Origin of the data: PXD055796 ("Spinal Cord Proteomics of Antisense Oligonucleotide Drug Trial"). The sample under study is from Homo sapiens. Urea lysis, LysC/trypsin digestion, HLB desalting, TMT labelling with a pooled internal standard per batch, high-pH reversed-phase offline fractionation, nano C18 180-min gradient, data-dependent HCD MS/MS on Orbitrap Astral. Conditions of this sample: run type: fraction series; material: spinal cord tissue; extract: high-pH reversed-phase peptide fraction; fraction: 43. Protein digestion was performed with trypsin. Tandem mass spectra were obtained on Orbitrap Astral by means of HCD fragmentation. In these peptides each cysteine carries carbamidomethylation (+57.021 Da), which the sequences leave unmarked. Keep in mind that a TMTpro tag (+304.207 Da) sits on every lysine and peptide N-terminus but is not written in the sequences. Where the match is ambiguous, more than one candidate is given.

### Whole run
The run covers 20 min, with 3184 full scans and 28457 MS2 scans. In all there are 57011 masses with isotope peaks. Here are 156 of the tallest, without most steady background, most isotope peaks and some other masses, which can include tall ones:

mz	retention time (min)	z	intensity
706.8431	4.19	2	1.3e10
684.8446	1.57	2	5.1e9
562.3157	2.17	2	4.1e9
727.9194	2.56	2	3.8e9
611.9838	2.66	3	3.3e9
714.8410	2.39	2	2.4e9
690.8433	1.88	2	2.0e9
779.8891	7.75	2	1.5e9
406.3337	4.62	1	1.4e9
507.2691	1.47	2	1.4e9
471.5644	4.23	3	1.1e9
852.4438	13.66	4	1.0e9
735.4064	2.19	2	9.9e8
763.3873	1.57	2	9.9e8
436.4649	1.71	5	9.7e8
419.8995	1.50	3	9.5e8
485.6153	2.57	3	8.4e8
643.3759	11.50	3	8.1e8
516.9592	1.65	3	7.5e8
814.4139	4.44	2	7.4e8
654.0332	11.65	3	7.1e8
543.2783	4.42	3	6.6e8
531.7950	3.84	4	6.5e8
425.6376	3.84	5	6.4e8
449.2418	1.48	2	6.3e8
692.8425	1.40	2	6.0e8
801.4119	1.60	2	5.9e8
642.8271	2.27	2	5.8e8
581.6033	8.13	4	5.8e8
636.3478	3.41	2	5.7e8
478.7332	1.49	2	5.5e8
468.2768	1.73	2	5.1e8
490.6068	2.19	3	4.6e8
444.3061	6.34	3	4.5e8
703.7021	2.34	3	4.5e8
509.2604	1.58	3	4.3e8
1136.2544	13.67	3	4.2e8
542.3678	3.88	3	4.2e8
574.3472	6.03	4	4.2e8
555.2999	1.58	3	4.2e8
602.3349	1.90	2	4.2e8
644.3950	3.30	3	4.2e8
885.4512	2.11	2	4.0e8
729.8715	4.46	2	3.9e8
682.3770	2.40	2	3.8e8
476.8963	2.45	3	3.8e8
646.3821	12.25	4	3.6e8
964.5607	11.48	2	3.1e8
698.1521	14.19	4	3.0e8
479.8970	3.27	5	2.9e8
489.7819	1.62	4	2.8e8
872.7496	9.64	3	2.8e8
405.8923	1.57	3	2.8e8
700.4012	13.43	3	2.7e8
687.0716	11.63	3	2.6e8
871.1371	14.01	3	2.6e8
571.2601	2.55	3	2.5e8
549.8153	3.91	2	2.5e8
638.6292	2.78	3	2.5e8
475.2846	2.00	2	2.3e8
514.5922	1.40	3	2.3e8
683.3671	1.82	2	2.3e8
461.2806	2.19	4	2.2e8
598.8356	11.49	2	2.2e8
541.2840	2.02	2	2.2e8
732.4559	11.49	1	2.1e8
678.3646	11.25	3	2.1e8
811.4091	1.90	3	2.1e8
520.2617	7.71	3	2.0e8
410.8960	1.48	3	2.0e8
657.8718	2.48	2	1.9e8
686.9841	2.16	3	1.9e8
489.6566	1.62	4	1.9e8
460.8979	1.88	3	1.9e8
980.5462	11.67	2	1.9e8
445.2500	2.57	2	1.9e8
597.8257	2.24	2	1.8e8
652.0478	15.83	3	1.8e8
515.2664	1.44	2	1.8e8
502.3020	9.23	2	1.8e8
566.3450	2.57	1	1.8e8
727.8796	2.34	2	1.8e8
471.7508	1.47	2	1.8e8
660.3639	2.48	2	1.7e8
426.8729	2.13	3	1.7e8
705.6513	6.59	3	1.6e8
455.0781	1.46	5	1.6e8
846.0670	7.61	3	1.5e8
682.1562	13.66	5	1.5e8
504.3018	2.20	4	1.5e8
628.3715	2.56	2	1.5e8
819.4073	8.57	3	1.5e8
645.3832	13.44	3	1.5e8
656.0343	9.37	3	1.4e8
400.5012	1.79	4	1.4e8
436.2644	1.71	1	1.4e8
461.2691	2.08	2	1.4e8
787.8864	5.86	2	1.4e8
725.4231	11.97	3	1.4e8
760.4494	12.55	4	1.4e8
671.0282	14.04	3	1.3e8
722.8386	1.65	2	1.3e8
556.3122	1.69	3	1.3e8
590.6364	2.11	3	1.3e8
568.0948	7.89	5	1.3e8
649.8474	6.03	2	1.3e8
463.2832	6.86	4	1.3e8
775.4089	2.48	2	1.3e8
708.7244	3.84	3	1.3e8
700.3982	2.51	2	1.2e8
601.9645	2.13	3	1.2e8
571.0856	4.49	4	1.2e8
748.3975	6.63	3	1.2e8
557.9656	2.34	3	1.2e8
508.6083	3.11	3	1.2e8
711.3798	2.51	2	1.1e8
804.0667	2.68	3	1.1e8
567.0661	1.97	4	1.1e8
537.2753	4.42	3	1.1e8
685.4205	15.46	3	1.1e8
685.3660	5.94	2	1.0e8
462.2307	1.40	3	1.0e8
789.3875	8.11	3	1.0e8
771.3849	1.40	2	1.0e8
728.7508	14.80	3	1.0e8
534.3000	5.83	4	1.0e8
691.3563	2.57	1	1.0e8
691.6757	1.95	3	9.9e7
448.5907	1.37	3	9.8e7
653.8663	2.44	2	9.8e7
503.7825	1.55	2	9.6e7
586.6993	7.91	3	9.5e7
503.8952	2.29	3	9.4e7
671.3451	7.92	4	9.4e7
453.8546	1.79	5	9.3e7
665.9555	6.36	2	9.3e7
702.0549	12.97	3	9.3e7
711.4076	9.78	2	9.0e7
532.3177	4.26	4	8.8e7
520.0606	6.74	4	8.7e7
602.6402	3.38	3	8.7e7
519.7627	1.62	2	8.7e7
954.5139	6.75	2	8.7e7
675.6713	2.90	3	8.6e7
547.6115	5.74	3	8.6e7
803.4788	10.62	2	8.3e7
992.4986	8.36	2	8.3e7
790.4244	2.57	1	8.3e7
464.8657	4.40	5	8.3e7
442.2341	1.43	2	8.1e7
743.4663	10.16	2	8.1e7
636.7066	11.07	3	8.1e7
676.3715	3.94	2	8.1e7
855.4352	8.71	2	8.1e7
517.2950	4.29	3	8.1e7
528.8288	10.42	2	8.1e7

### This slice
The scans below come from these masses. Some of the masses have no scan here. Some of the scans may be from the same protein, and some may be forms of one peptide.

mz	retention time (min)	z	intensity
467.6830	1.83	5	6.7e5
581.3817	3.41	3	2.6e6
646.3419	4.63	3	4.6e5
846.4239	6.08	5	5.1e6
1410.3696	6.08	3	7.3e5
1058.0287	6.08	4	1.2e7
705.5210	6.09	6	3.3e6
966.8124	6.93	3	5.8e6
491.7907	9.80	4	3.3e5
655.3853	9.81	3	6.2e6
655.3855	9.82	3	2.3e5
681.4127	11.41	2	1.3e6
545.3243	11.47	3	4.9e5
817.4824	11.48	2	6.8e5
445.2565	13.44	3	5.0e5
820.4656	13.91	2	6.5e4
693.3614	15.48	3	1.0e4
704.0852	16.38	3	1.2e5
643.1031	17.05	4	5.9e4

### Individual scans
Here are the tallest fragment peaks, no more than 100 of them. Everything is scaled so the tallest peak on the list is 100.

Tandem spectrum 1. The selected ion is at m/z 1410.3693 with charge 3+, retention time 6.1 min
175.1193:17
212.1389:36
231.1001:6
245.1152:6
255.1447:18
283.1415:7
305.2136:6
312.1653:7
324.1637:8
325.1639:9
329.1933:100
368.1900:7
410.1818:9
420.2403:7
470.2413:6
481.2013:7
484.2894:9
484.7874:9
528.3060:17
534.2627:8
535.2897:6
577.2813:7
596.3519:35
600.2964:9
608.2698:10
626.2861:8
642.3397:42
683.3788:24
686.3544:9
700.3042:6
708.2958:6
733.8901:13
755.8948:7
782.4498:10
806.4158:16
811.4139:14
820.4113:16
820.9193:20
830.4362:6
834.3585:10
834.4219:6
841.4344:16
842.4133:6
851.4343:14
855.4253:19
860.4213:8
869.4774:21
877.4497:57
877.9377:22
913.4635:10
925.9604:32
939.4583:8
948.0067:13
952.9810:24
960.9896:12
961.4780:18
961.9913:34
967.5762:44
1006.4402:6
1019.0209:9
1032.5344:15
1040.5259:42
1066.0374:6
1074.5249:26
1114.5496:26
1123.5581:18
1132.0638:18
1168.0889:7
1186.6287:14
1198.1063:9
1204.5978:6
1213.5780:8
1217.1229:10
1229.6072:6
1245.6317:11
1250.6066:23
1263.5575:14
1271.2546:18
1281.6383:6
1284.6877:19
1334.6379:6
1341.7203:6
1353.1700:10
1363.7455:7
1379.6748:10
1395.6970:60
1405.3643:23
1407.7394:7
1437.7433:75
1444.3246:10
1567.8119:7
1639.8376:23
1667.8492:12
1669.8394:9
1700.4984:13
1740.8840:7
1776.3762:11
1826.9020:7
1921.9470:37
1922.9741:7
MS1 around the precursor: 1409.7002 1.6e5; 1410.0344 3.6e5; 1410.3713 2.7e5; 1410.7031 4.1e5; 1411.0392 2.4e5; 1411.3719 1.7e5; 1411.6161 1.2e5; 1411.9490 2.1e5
Peptide call: DKDSPETEEN[+0.9840]PAPEPRSATEPGPPGYSVSPAVPGR via the M+2 peak
Confidence: leaning
Other candidates: DKDSPETEENPAPEPRSATEPGPPGYSVSPAVPGR via the M+3 peak (doubtful)
A deamidated peptide is hard to tell from a heavier isotope of the unmodified one.
Protein: Hepatic and glial cell adhesion molecule (HEPACAM, Q14CZ8)
Annotation under the best match: 175.12 is y1; 231.10 is ET internal; 305.21 is tag ion; 312.17 is y3-NH3; 329.19 is y3; 420.24 is b1; 484.29 is b3^2; 484.79 is b3^2 iso1; 596.35 is y6; 642.34 is y13^2; 683.38 is y7; 755.89 is b8^2; 782.45 is y8; 811.41 is b9-H2O^2; 820.41 is b9^2; 820.92 is b9^2 iso1; 834.42 is y17^2; 869.48 is y9; 877.94 is b10^2; 913.46 is y19^2; 952.98 is b12-H2O^2; 961.99 is b12^2; 967.58 is b3; 1032.53 is y10; 1066.04 is b14-H2O^2; 1114.55 is b15-H2O^2; 1123.56 is b15^2; 1186.63 is y12; 1363.75 is b7-H2O; 1395.70 is b20^2; 1437.74 is y15; 1639.84 is b9; 1667.85 is y17; 1922.97 is b12

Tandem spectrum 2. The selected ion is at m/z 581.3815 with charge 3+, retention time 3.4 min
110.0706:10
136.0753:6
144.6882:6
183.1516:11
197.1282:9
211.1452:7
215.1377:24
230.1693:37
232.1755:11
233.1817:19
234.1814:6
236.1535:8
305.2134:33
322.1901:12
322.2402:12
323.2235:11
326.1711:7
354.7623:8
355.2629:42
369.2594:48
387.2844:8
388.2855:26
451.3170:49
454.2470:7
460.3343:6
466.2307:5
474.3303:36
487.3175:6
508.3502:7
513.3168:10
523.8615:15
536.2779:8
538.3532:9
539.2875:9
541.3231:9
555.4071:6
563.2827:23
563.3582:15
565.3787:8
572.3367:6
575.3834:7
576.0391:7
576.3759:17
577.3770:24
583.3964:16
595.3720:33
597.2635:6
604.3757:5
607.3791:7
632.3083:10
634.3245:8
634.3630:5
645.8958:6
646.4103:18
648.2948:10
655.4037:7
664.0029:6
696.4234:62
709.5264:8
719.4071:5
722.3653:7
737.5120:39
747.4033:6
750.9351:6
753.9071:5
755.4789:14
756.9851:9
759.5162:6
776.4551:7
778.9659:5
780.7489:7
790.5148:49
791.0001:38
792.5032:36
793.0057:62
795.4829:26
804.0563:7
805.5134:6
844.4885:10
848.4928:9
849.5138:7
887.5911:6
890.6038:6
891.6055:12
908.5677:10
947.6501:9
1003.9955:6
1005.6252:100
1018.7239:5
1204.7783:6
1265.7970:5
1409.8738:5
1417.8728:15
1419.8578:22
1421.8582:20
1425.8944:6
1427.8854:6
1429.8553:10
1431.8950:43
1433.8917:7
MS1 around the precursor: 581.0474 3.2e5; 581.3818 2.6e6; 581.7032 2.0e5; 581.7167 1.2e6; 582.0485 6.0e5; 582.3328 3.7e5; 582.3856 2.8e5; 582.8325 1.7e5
Peptide call: KPLVTGSK
Confidence: confident
Protein: Conserved oligomeric Golgi complex subunit 2 (COG2, Q14746)
Annotation: 305.21 is tag ion; 369.26 is b1^2; 451.32 is y1; 474.33 is b3^2; 523.86 is b4^2; 538.35 is y2; 565.38 is b5-H2O^2; 575.38 is p-H2O^3; 595.37 is y3; 646.41 is b7^2; 696.42 is y4; 709.53 is a1; 737.51 is b1; 795.48 is y5; 908.57 is y6; 947.65 is b3; 1005.63 is y7; 1204.78 is b6

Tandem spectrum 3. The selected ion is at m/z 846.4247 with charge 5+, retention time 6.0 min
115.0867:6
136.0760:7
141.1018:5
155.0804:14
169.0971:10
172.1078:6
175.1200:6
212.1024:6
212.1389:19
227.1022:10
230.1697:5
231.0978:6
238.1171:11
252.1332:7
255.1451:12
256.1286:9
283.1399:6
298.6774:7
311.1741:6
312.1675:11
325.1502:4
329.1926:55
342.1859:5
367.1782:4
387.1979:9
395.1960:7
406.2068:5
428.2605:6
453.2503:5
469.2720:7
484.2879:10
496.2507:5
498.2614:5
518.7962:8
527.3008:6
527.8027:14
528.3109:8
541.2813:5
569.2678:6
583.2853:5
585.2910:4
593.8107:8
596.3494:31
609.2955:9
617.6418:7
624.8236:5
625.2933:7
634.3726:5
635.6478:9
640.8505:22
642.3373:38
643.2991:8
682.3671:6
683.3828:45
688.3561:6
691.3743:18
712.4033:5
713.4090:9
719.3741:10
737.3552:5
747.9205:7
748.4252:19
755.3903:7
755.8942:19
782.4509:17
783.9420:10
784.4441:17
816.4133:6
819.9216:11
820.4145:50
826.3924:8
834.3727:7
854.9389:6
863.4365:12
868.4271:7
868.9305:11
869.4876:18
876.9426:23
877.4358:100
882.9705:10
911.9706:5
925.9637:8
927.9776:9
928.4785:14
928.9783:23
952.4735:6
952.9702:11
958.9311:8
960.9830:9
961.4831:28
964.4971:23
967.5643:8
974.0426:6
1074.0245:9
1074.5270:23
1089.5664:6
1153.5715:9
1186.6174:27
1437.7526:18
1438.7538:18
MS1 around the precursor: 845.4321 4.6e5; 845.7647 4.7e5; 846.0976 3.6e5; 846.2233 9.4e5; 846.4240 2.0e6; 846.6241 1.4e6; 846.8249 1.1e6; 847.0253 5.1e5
Peptide call: DKDSPETEENPAPEPRSATEPGPPGYSVSPAVPGR via the M+2 peak
Confidence: confident
Protein: Hepatic and glial cell adhesion molecule (HEPACAM, Q14CZ8)
Annotation: 136.08 is imm(Y); 141.10 is PA-CO internal; 155.08 is PG internal; 169.10 is PA internal; 175.12 is y1; 212.10 is NP internal; 227.10 is PE internal; 231.10 is ET internal; 238.12 is SPA-H2O internal; 252.13 is PGP internal; 256.13 is SPA internal; 283.14 is NPA internal; 298.68 is y6^2; 312.17 is y3-NH3; 329.19 is y3; 406.21 is PGPPG internal; 428.26 is y4; 484.29 is b3^2; 518.80 is b4-H2O^2; 527.80 is b4^2; 569.27 is PGPPGY internal; 593.81 is y12^2; 596.35 is y6; 640.85 is b6^2; 642.34 is y13^2; 682.37 is b7-H2O^2; 683.38 is y7; 691.37 is b7^2; 719.37 is y15^2; 755.89 is b8^2; 782.45 is y8; 820.41 is b9^2; 868.43 is b10-H2O^2; 868.93 is b10-NH3^2; 869.49 is y9; 877.44 is b10^2; 925.96 is b11^2; 952.47 is b12-H2O^2; 952.97 is b12-NH3^2; 961.48 is b12^2; 967.56 is b3; 1074.53 is b14^2; 1089.57 is y11; 1186.62 is y12; 1437.75 is y15; 1438.75 is y15 iso1

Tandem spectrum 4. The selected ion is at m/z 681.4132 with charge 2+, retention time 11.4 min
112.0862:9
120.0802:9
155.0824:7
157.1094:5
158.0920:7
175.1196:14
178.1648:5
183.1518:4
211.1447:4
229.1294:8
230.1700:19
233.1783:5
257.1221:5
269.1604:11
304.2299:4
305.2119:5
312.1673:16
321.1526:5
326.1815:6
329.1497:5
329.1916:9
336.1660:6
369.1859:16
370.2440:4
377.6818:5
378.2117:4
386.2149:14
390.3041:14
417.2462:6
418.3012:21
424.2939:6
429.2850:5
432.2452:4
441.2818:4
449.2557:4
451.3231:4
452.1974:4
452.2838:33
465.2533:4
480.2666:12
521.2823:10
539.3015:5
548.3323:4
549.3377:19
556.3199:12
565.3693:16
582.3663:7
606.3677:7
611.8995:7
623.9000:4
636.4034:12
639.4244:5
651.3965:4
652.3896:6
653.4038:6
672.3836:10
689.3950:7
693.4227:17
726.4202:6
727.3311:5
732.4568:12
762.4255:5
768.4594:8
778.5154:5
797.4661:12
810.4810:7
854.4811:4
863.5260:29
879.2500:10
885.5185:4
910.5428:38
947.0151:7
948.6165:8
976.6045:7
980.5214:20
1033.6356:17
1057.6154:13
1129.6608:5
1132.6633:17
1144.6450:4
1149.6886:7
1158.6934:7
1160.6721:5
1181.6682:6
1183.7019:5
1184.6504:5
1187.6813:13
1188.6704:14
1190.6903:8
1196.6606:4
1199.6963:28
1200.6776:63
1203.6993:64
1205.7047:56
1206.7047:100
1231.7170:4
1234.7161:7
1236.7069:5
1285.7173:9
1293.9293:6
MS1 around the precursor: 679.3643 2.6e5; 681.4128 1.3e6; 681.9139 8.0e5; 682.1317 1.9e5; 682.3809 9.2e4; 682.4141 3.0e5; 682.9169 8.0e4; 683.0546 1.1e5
Peptide call: FLAGLGLGPGR
Confidence: confident
Protein: Carnosine synthase 1 (CARNS1, A5YM72)
Annotation: 112.09 is imm(R-NH3); 120.08 is imm(F); 157.11 is y1-H2O; 158.09 is y1-NH3; 175.12 is y1; 305.21 is tag ion; 312.17 is y3-NH3; 329.19 is y3; 369.19 is y4-NH3; 386.21 is y4; 424.29 is a1; 452.28 is b1; 539.30 is y6-NH3; 556.32 is y6; 565.37 is b2; 636.40 is b3; 652.39 is y7-NH3; 693.42 is b4; 726.42 is y8; 797.47 is y9; 863.53 is b6; 910.54 is y10; 948.62 is a7; 976.60 is b7; 1033.64 is b8

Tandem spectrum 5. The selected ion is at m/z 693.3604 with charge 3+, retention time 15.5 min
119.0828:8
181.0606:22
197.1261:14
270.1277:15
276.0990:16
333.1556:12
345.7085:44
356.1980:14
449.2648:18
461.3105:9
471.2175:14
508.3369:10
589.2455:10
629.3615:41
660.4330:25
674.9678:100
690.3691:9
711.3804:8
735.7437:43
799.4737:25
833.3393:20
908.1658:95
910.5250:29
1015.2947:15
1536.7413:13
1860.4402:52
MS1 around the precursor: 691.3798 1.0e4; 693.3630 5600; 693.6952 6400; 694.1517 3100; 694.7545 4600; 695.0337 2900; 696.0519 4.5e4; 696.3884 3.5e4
Peptide call: no reliable match

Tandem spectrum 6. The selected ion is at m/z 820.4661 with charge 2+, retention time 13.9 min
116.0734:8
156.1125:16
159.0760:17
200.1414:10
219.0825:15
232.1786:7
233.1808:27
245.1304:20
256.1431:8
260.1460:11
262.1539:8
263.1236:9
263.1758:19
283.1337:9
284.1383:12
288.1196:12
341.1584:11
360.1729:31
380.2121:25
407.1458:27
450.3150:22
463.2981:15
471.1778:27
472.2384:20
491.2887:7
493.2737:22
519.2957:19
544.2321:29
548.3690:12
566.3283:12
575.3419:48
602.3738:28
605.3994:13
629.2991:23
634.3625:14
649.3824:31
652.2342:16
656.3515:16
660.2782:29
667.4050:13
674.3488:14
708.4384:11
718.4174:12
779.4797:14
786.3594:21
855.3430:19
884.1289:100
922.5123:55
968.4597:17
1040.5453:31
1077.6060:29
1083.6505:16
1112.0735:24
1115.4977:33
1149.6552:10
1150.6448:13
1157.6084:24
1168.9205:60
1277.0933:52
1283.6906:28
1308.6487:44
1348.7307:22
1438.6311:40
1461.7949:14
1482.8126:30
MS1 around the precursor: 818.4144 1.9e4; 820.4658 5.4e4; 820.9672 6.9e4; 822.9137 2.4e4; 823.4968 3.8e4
Peptide call: not identified

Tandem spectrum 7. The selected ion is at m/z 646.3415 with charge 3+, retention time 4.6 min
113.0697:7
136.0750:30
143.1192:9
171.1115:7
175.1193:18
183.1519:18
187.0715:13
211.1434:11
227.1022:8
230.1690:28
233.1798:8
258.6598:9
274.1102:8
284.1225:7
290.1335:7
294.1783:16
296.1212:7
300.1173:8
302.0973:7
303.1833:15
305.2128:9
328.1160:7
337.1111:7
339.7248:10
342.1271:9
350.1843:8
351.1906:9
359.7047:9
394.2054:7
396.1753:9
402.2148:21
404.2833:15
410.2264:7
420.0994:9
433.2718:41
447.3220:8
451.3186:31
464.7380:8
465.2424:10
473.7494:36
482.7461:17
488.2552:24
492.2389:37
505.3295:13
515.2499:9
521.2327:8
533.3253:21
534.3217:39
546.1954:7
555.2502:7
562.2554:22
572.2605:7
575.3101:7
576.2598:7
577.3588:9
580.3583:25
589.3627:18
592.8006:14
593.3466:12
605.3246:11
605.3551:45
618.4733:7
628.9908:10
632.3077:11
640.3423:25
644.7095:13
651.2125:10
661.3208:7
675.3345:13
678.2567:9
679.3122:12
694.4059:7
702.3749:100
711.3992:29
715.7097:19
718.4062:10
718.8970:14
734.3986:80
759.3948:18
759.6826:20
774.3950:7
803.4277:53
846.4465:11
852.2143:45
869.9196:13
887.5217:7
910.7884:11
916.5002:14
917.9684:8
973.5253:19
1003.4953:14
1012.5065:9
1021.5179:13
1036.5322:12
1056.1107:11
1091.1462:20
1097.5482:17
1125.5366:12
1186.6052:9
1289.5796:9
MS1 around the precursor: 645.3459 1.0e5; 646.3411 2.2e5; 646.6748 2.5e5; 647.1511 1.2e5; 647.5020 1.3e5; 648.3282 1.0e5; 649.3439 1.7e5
Peptide call: QTAEETGLTPLETSR
Confidence: confident
Protein: Cell division cycle protein 16 homolog (CDC16, Q13042)
Annotation: 175.12 is y1; 305.21 is tag ion; 402.21 is y7^2; 433.27 is b1; 492.24 is y4; 534.32 is b2; 577.36 is a3; 605.32 is y5; 605.36 is b3; 640.34 is p-H2O^3; 702.37 is y6; 734.40 is b4; 803.43 is y7; 916.50 is y8; 973.53 is y9; 1003.50 is b7-H2O; 1021.52 is b7; 1186.61 is y11-NH3

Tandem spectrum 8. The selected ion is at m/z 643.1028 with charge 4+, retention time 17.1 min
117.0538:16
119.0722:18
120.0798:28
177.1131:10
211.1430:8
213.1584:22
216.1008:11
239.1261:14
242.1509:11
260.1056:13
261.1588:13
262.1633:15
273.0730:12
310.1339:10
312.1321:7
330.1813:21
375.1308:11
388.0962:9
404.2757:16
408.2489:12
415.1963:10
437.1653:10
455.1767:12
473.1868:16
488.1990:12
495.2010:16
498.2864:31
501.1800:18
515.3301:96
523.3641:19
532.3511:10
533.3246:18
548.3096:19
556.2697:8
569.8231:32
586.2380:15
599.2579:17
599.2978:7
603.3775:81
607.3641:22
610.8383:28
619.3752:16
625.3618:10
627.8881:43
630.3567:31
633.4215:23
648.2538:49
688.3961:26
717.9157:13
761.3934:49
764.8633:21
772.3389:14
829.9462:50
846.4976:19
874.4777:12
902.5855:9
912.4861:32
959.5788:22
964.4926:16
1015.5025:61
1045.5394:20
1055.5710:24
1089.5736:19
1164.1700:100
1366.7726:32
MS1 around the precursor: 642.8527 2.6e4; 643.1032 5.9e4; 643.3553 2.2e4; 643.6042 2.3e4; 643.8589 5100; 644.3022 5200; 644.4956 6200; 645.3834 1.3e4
Peptide call: GVAALQNNFFITNLMDVLQR via the M+1 peak
Confidence: fairly confident
Protein: Tripartite motif-containing protein 2 (TRIM2, Q9C040)
Annotation: 120.08 is imm(F); 242.15 is VAA internal; 515.33 is y4; 603.38 is b4; 630.36 is y5; 761.39 is y6; 874.48 is y7; 1045.54 is y18-H2O^2; 1055.57 is b8-NH3; 1089.57 is y9

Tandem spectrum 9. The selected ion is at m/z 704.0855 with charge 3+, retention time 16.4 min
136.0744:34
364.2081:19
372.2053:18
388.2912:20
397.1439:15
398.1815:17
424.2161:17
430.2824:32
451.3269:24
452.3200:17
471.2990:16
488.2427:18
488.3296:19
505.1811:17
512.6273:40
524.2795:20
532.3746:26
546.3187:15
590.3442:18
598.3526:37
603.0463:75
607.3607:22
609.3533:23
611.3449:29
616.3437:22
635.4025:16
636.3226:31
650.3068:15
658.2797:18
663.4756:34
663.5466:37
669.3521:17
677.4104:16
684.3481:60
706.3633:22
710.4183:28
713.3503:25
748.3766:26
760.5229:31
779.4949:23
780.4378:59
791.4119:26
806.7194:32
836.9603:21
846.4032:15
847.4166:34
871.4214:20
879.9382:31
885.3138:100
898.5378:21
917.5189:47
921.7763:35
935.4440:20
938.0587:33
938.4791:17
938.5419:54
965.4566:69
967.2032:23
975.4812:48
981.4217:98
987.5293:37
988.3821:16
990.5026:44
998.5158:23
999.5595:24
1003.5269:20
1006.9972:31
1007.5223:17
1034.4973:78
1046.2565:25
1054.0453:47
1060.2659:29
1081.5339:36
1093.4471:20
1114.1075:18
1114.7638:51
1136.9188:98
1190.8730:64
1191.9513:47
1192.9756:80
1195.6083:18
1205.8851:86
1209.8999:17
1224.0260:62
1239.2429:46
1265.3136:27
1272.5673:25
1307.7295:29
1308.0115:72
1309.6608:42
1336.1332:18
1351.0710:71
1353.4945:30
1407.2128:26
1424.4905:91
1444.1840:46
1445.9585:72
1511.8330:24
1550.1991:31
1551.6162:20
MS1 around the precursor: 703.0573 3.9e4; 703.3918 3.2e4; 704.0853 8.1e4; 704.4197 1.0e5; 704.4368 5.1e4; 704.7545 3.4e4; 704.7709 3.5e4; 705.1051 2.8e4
Peptide call: DTYYQLVLFLVK
Confidence: fairly confident
Protein: Zinc finger ZZ-type and EF-hand domain-containing protein 1 (ZZEF1, O43149)
Annotation: 136.07 is imm(Y); 451.33 is y1; 663.48 is y3; 684.35 is b3; 847.42 is b4; 975.48 is b5

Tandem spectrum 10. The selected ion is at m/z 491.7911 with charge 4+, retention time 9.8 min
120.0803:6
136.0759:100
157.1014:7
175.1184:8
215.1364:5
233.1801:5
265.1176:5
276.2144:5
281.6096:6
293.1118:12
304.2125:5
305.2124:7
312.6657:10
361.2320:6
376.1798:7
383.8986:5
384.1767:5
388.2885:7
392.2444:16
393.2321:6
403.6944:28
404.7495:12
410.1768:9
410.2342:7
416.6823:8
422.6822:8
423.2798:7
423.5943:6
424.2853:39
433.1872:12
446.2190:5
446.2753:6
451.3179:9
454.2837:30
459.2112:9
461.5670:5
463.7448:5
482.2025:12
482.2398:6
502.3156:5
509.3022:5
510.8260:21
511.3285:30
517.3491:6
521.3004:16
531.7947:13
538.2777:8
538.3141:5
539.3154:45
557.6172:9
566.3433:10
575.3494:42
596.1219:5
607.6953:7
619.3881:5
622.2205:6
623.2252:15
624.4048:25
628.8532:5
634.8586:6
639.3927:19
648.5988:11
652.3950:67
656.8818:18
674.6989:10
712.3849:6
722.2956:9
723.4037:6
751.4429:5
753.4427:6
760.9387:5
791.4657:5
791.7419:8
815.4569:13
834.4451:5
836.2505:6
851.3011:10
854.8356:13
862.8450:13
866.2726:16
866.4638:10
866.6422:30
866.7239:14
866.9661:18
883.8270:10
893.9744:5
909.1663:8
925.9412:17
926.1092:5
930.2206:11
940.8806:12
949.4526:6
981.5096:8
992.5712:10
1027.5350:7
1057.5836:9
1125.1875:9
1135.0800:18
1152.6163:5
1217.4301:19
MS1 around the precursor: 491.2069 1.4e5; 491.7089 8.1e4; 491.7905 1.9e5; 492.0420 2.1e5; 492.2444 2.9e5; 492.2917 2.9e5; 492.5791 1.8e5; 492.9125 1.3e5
Peptide call: SFLYEIVSNKR
Confidence: confident
Protein: Deoxynucleoside triphosphate triphosphohydrolase SAMHD1 (SAMHD1, Q9Y3Z3)
Annotation: 120.08 is imm(F); 136.08 is imm(Y); 175.12 is y1; 265.12 is YE-CO internal; 293.11 is YE internal; 304.21 is y2^2; 305.21 is tag ion; 361.23 is y3^2; 383.90 is y7^3; 392.24 is b1; 404.75 is y4^2; 454.28 is y5^2; 502.32 is y6-NH3^2; 510.83 is y6^2; 521.30 is b2-H2O; 539.32 is b2; 566.34 is y7-H2O^2; 575.35 is y7^2; 624.40 is a3; 652.40 is b3; 656.88 is y8^2; 791.47 is y4-NH3; 815.46 is b4; 1057.58 is b6

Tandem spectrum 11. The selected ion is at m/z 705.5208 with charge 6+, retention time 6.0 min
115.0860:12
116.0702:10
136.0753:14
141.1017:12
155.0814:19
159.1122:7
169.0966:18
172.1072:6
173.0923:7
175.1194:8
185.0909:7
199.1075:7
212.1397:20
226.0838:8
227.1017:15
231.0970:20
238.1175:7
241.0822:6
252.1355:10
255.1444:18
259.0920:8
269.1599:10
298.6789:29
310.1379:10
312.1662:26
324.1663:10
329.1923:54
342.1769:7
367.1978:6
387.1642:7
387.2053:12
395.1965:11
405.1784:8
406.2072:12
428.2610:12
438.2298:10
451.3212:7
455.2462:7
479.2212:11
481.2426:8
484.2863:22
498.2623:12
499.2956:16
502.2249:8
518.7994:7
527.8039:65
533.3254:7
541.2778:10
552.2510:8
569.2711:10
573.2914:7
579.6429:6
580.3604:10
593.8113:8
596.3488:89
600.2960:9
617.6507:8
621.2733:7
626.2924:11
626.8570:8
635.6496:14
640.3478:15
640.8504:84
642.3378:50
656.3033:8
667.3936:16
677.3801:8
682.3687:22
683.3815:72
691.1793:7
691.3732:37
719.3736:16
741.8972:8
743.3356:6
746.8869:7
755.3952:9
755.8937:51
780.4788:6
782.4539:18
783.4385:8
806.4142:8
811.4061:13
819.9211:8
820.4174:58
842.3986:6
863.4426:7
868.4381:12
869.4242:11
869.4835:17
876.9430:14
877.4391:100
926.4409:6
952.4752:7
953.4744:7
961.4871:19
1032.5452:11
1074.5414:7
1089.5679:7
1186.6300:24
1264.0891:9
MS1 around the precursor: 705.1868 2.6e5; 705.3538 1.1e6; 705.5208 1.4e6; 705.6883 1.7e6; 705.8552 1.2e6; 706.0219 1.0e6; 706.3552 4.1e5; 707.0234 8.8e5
Peptide call: DKDSPETEENPAPEPRSATEPGPPGYSVSPAVPGR via the M+2 peak
Confidence: tentative
Other candidates: DKDSPETEEN[+0.9840]PAPEPRSATEPGPPGYSVSPAVPGR via the M+1 peak (tentative)
A deamidated peptide is hard to tell from a heavier isotope of the unmodified one.
Protein: Hepatic and glial cell adhesion molecule (HEPACAM, Q14CZ8)
Annotation under the best match: 136.08 is imm(Y); 141.10 is PA-CO internal; 155.08 is PG internal; 169.10 is PA internal; 173.09 is AT internal; 175.12 is y1; 185.09 is SP internal; 199.11 is PE-CO internal; 227.10 is PE internal; 231.10 is ET internal; 241.08 is EE-H2O internal; 252.14 is PGP internal; 259.09 is EE internal; 298.68 is y6^2; 312.17 is y3-NH3; 329.19 is y3; 405.18 is PGYS internal; 406.21 is PGPPG internal; 428.26 is y4; 484.29 is b3^2; 499.30 is y5; 502.22 is PPGYS internal; 518.80 is b4-H2O^2; 527.80 is b4^2; 569.27 is PGPPGY internal; 593.81 is y12^2; 596.35 is y6; 640.85 is b6^2; 642.34 is y13^2; 682.37 is b7-H2O^2; 683.38 is y7; 691.37 is b7^2; 719.37 is y15^2; 746.89 is b8-H2O^2; 755.89 is b8^2; 782.45 is y8; 811.41 is b9-H2O^2; 820.42 is b9^2; 868.44 is b10-H2O^2; 869.48 is y9; 877.44 is b10^2; 952.48 is b12-H2O^2; 961.49 is b12^2; 1032.55 is y10; 1074.54 is b14^2; 1089.57 is y11; 1186.63 is y12

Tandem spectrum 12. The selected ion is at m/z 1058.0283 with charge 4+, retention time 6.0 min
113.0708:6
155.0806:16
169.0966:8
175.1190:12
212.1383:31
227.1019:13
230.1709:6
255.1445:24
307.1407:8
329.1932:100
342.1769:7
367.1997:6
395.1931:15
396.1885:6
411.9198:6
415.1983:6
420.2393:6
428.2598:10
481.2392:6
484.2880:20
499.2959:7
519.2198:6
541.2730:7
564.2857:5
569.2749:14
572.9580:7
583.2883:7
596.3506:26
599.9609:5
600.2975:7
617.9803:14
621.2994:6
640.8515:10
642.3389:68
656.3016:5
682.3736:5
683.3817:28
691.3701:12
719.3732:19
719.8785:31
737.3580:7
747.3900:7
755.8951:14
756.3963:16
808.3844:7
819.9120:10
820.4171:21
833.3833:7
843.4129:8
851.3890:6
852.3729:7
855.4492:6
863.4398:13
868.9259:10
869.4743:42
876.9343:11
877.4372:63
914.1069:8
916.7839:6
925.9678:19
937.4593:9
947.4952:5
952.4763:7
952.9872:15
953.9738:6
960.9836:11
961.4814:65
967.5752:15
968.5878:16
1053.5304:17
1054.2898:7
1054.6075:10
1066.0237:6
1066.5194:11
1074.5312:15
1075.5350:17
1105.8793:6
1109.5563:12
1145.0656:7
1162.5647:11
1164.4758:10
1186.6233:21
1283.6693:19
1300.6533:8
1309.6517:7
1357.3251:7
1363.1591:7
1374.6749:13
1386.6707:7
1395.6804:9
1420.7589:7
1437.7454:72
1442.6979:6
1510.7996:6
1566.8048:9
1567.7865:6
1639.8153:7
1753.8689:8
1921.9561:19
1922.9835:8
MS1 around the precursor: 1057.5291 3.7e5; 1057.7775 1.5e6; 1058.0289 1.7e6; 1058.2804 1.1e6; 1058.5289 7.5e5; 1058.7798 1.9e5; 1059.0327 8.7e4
Peptide call: DKDSPETEENPAPEPRSATEPGPPGYSVSPAVPGR via the M+3 peak
Confidence: fairly confident
Protein: Hepatic and glial cell adhesion molecule (HEPACAM, Q14CZ8)
Annotation: 155.08 is PG internal; 169.10 is PA internal; 175.12 is y1; 227.10 is PE internal; 329.19 is y3; 395.19 is PAPE internal; 415.20 is PPGY internal; 420.24 is b1; 428.26 is y4; 484.29 is b3^2; 499.30 is y5; 596.35 is y6; 640.85 is b6^2; 642.34 is y13^2; 682.37 is b7-H2O^2; 683.38 is y7; 691.37 is b7^2; 719.37 is y15^2; 719.88 is y15^2 iso1; 747.39 is b8-NH3^2; 755.90 is b8^2; 756.40 is b8^2 iso1; 820.42 is b9^2; 868.93 is b10-NH3^2; 869.47 is y9; 877.44 is b10^2; 925.97 is b11^2; 952.48 is b12-H2O^2; 961.48 is b12^2; 967.58 is b3; 1054.61 is b4; 1066.02 is b14-NH3^2; 1066.52 is b14-NH3^2 iso1; 1074.53 is b14^2; 1186.62 is y12; 1283.67 is y13; 1386.67 is b20-NH3^2; 1437.75 is y15; 1510.80 is b8; 1639.82 is b9; 1753.87 is b10; 1921.96 is b12

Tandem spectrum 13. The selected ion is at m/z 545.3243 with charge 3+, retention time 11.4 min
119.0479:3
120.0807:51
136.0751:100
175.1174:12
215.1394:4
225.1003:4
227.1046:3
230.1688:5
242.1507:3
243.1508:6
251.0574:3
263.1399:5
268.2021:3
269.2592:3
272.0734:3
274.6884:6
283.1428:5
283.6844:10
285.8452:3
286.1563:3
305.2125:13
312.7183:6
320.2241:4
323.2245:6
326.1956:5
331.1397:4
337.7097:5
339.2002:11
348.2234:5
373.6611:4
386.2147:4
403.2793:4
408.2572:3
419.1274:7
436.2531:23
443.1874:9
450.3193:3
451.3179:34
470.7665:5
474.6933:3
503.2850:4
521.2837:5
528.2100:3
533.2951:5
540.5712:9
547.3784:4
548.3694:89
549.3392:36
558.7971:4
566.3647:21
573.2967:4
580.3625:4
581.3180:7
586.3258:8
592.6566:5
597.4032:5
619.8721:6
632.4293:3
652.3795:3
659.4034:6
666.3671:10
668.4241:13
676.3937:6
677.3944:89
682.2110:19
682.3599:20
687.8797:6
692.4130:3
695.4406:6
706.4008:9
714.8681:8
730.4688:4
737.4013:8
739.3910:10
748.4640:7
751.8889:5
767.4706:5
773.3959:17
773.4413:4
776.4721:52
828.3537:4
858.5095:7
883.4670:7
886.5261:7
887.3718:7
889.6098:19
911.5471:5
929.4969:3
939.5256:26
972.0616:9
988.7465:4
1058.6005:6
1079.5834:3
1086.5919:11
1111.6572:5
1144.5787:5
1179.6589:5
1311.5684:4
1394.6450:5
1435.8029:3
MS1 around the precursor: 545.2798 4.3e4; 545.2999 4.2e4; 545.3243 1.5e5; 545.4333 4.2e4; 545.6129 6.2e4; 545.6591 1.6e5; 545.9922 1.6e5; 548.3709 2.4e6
Peptide call: MIQVYFPK
Confidence: confident
Protein: Small ribosomal subunit protein mS22 (MRPS22, P82650)
Annotation: 120.08 is imm(F); 136.08 is imm(Y); 242.15 is IQ internal; 263.14 is VY internal; 274.69 is y2^2; 305.21 is tag ion; 348.22 is y3^2; 408.26 is a1; 436.25 is b1; 451.32 is y1; 548.37 is y2; 549.34 is b2; 677.39 is b3; 695.44 is y3; 748.46 is a4; 776.47 is b4; 858.51 is y4; 939.53 is b5; 1058.60 is a6; 1086.59 is b6

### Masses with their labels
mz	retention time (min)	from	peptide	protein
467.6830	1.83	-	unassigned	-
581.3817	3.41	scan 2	KPLVTGSK	COG2
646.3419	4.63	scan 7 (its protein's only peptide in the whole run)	QTAEETGLTPLETSR	CDC16 (rests on one peptide)
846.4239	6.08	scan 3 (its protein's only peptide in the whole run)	DKDSPETEENPAPEPRSATEPGPPGYSVSPAVPGR via the M+2 peak	HEPACAM (rests on one peptide)
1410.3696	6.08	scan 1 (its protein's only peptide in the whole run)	DKDSPETEEN[+0.9840]PAPEPRSATEPGPPGYSVSPAVPGR via the M+2 peak (uncertain)	HEPACAM (rests on one peptide)
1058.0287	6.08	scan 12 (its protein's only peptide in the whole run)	DKDSPETEENPAPEPRSATEPGPPGYSVSPAVPGR via the M+3 peak	HEPACAM (rests on one peptide)
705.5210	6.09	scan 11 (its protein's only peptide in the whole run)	DKDSPETEENPAPEPRSATEPGPPGYSVSPAVPGR via the M+2 peak (uncertain)	HEPACAM (rests on one peptide)
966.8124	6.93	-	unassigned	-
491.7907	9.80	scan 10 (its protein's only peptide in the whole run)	SFLYEIVSNKR	SAMHD1 (rests on one peptide)
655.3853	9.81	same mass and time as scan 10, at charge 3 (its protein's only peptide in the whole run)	SFLYEIVSNKR	SAMHD1 (rests on one peptide)
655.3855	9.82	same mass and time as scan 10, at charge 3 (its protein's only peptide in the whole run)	SFLYEIVSNKR	SAMHD1 (rests on one peptide)
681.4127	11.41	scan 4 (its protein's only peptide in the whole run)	FLAGLGLGPGR	CARNS1 (rests on one peptide)
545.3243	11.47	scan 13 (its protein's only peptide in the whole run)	MIQVYFPK	MRPS22 (rests on one peptide)
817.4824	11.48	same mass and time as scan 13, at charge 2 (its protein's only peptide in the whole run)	MIQVYFPK	MRPS22 (rests on one peptide)
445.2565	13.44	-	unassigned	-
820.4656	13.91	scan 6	unassigned	-
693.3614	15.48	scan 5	unassigned	-
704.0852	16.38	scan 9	DTYYQLVLFLVK	ZZEF1
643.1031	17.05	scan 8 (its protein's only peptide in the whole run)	GVAALQNNFFITNLMDVLQR via the M+1 peak	TRIM2 (rests on one peptide)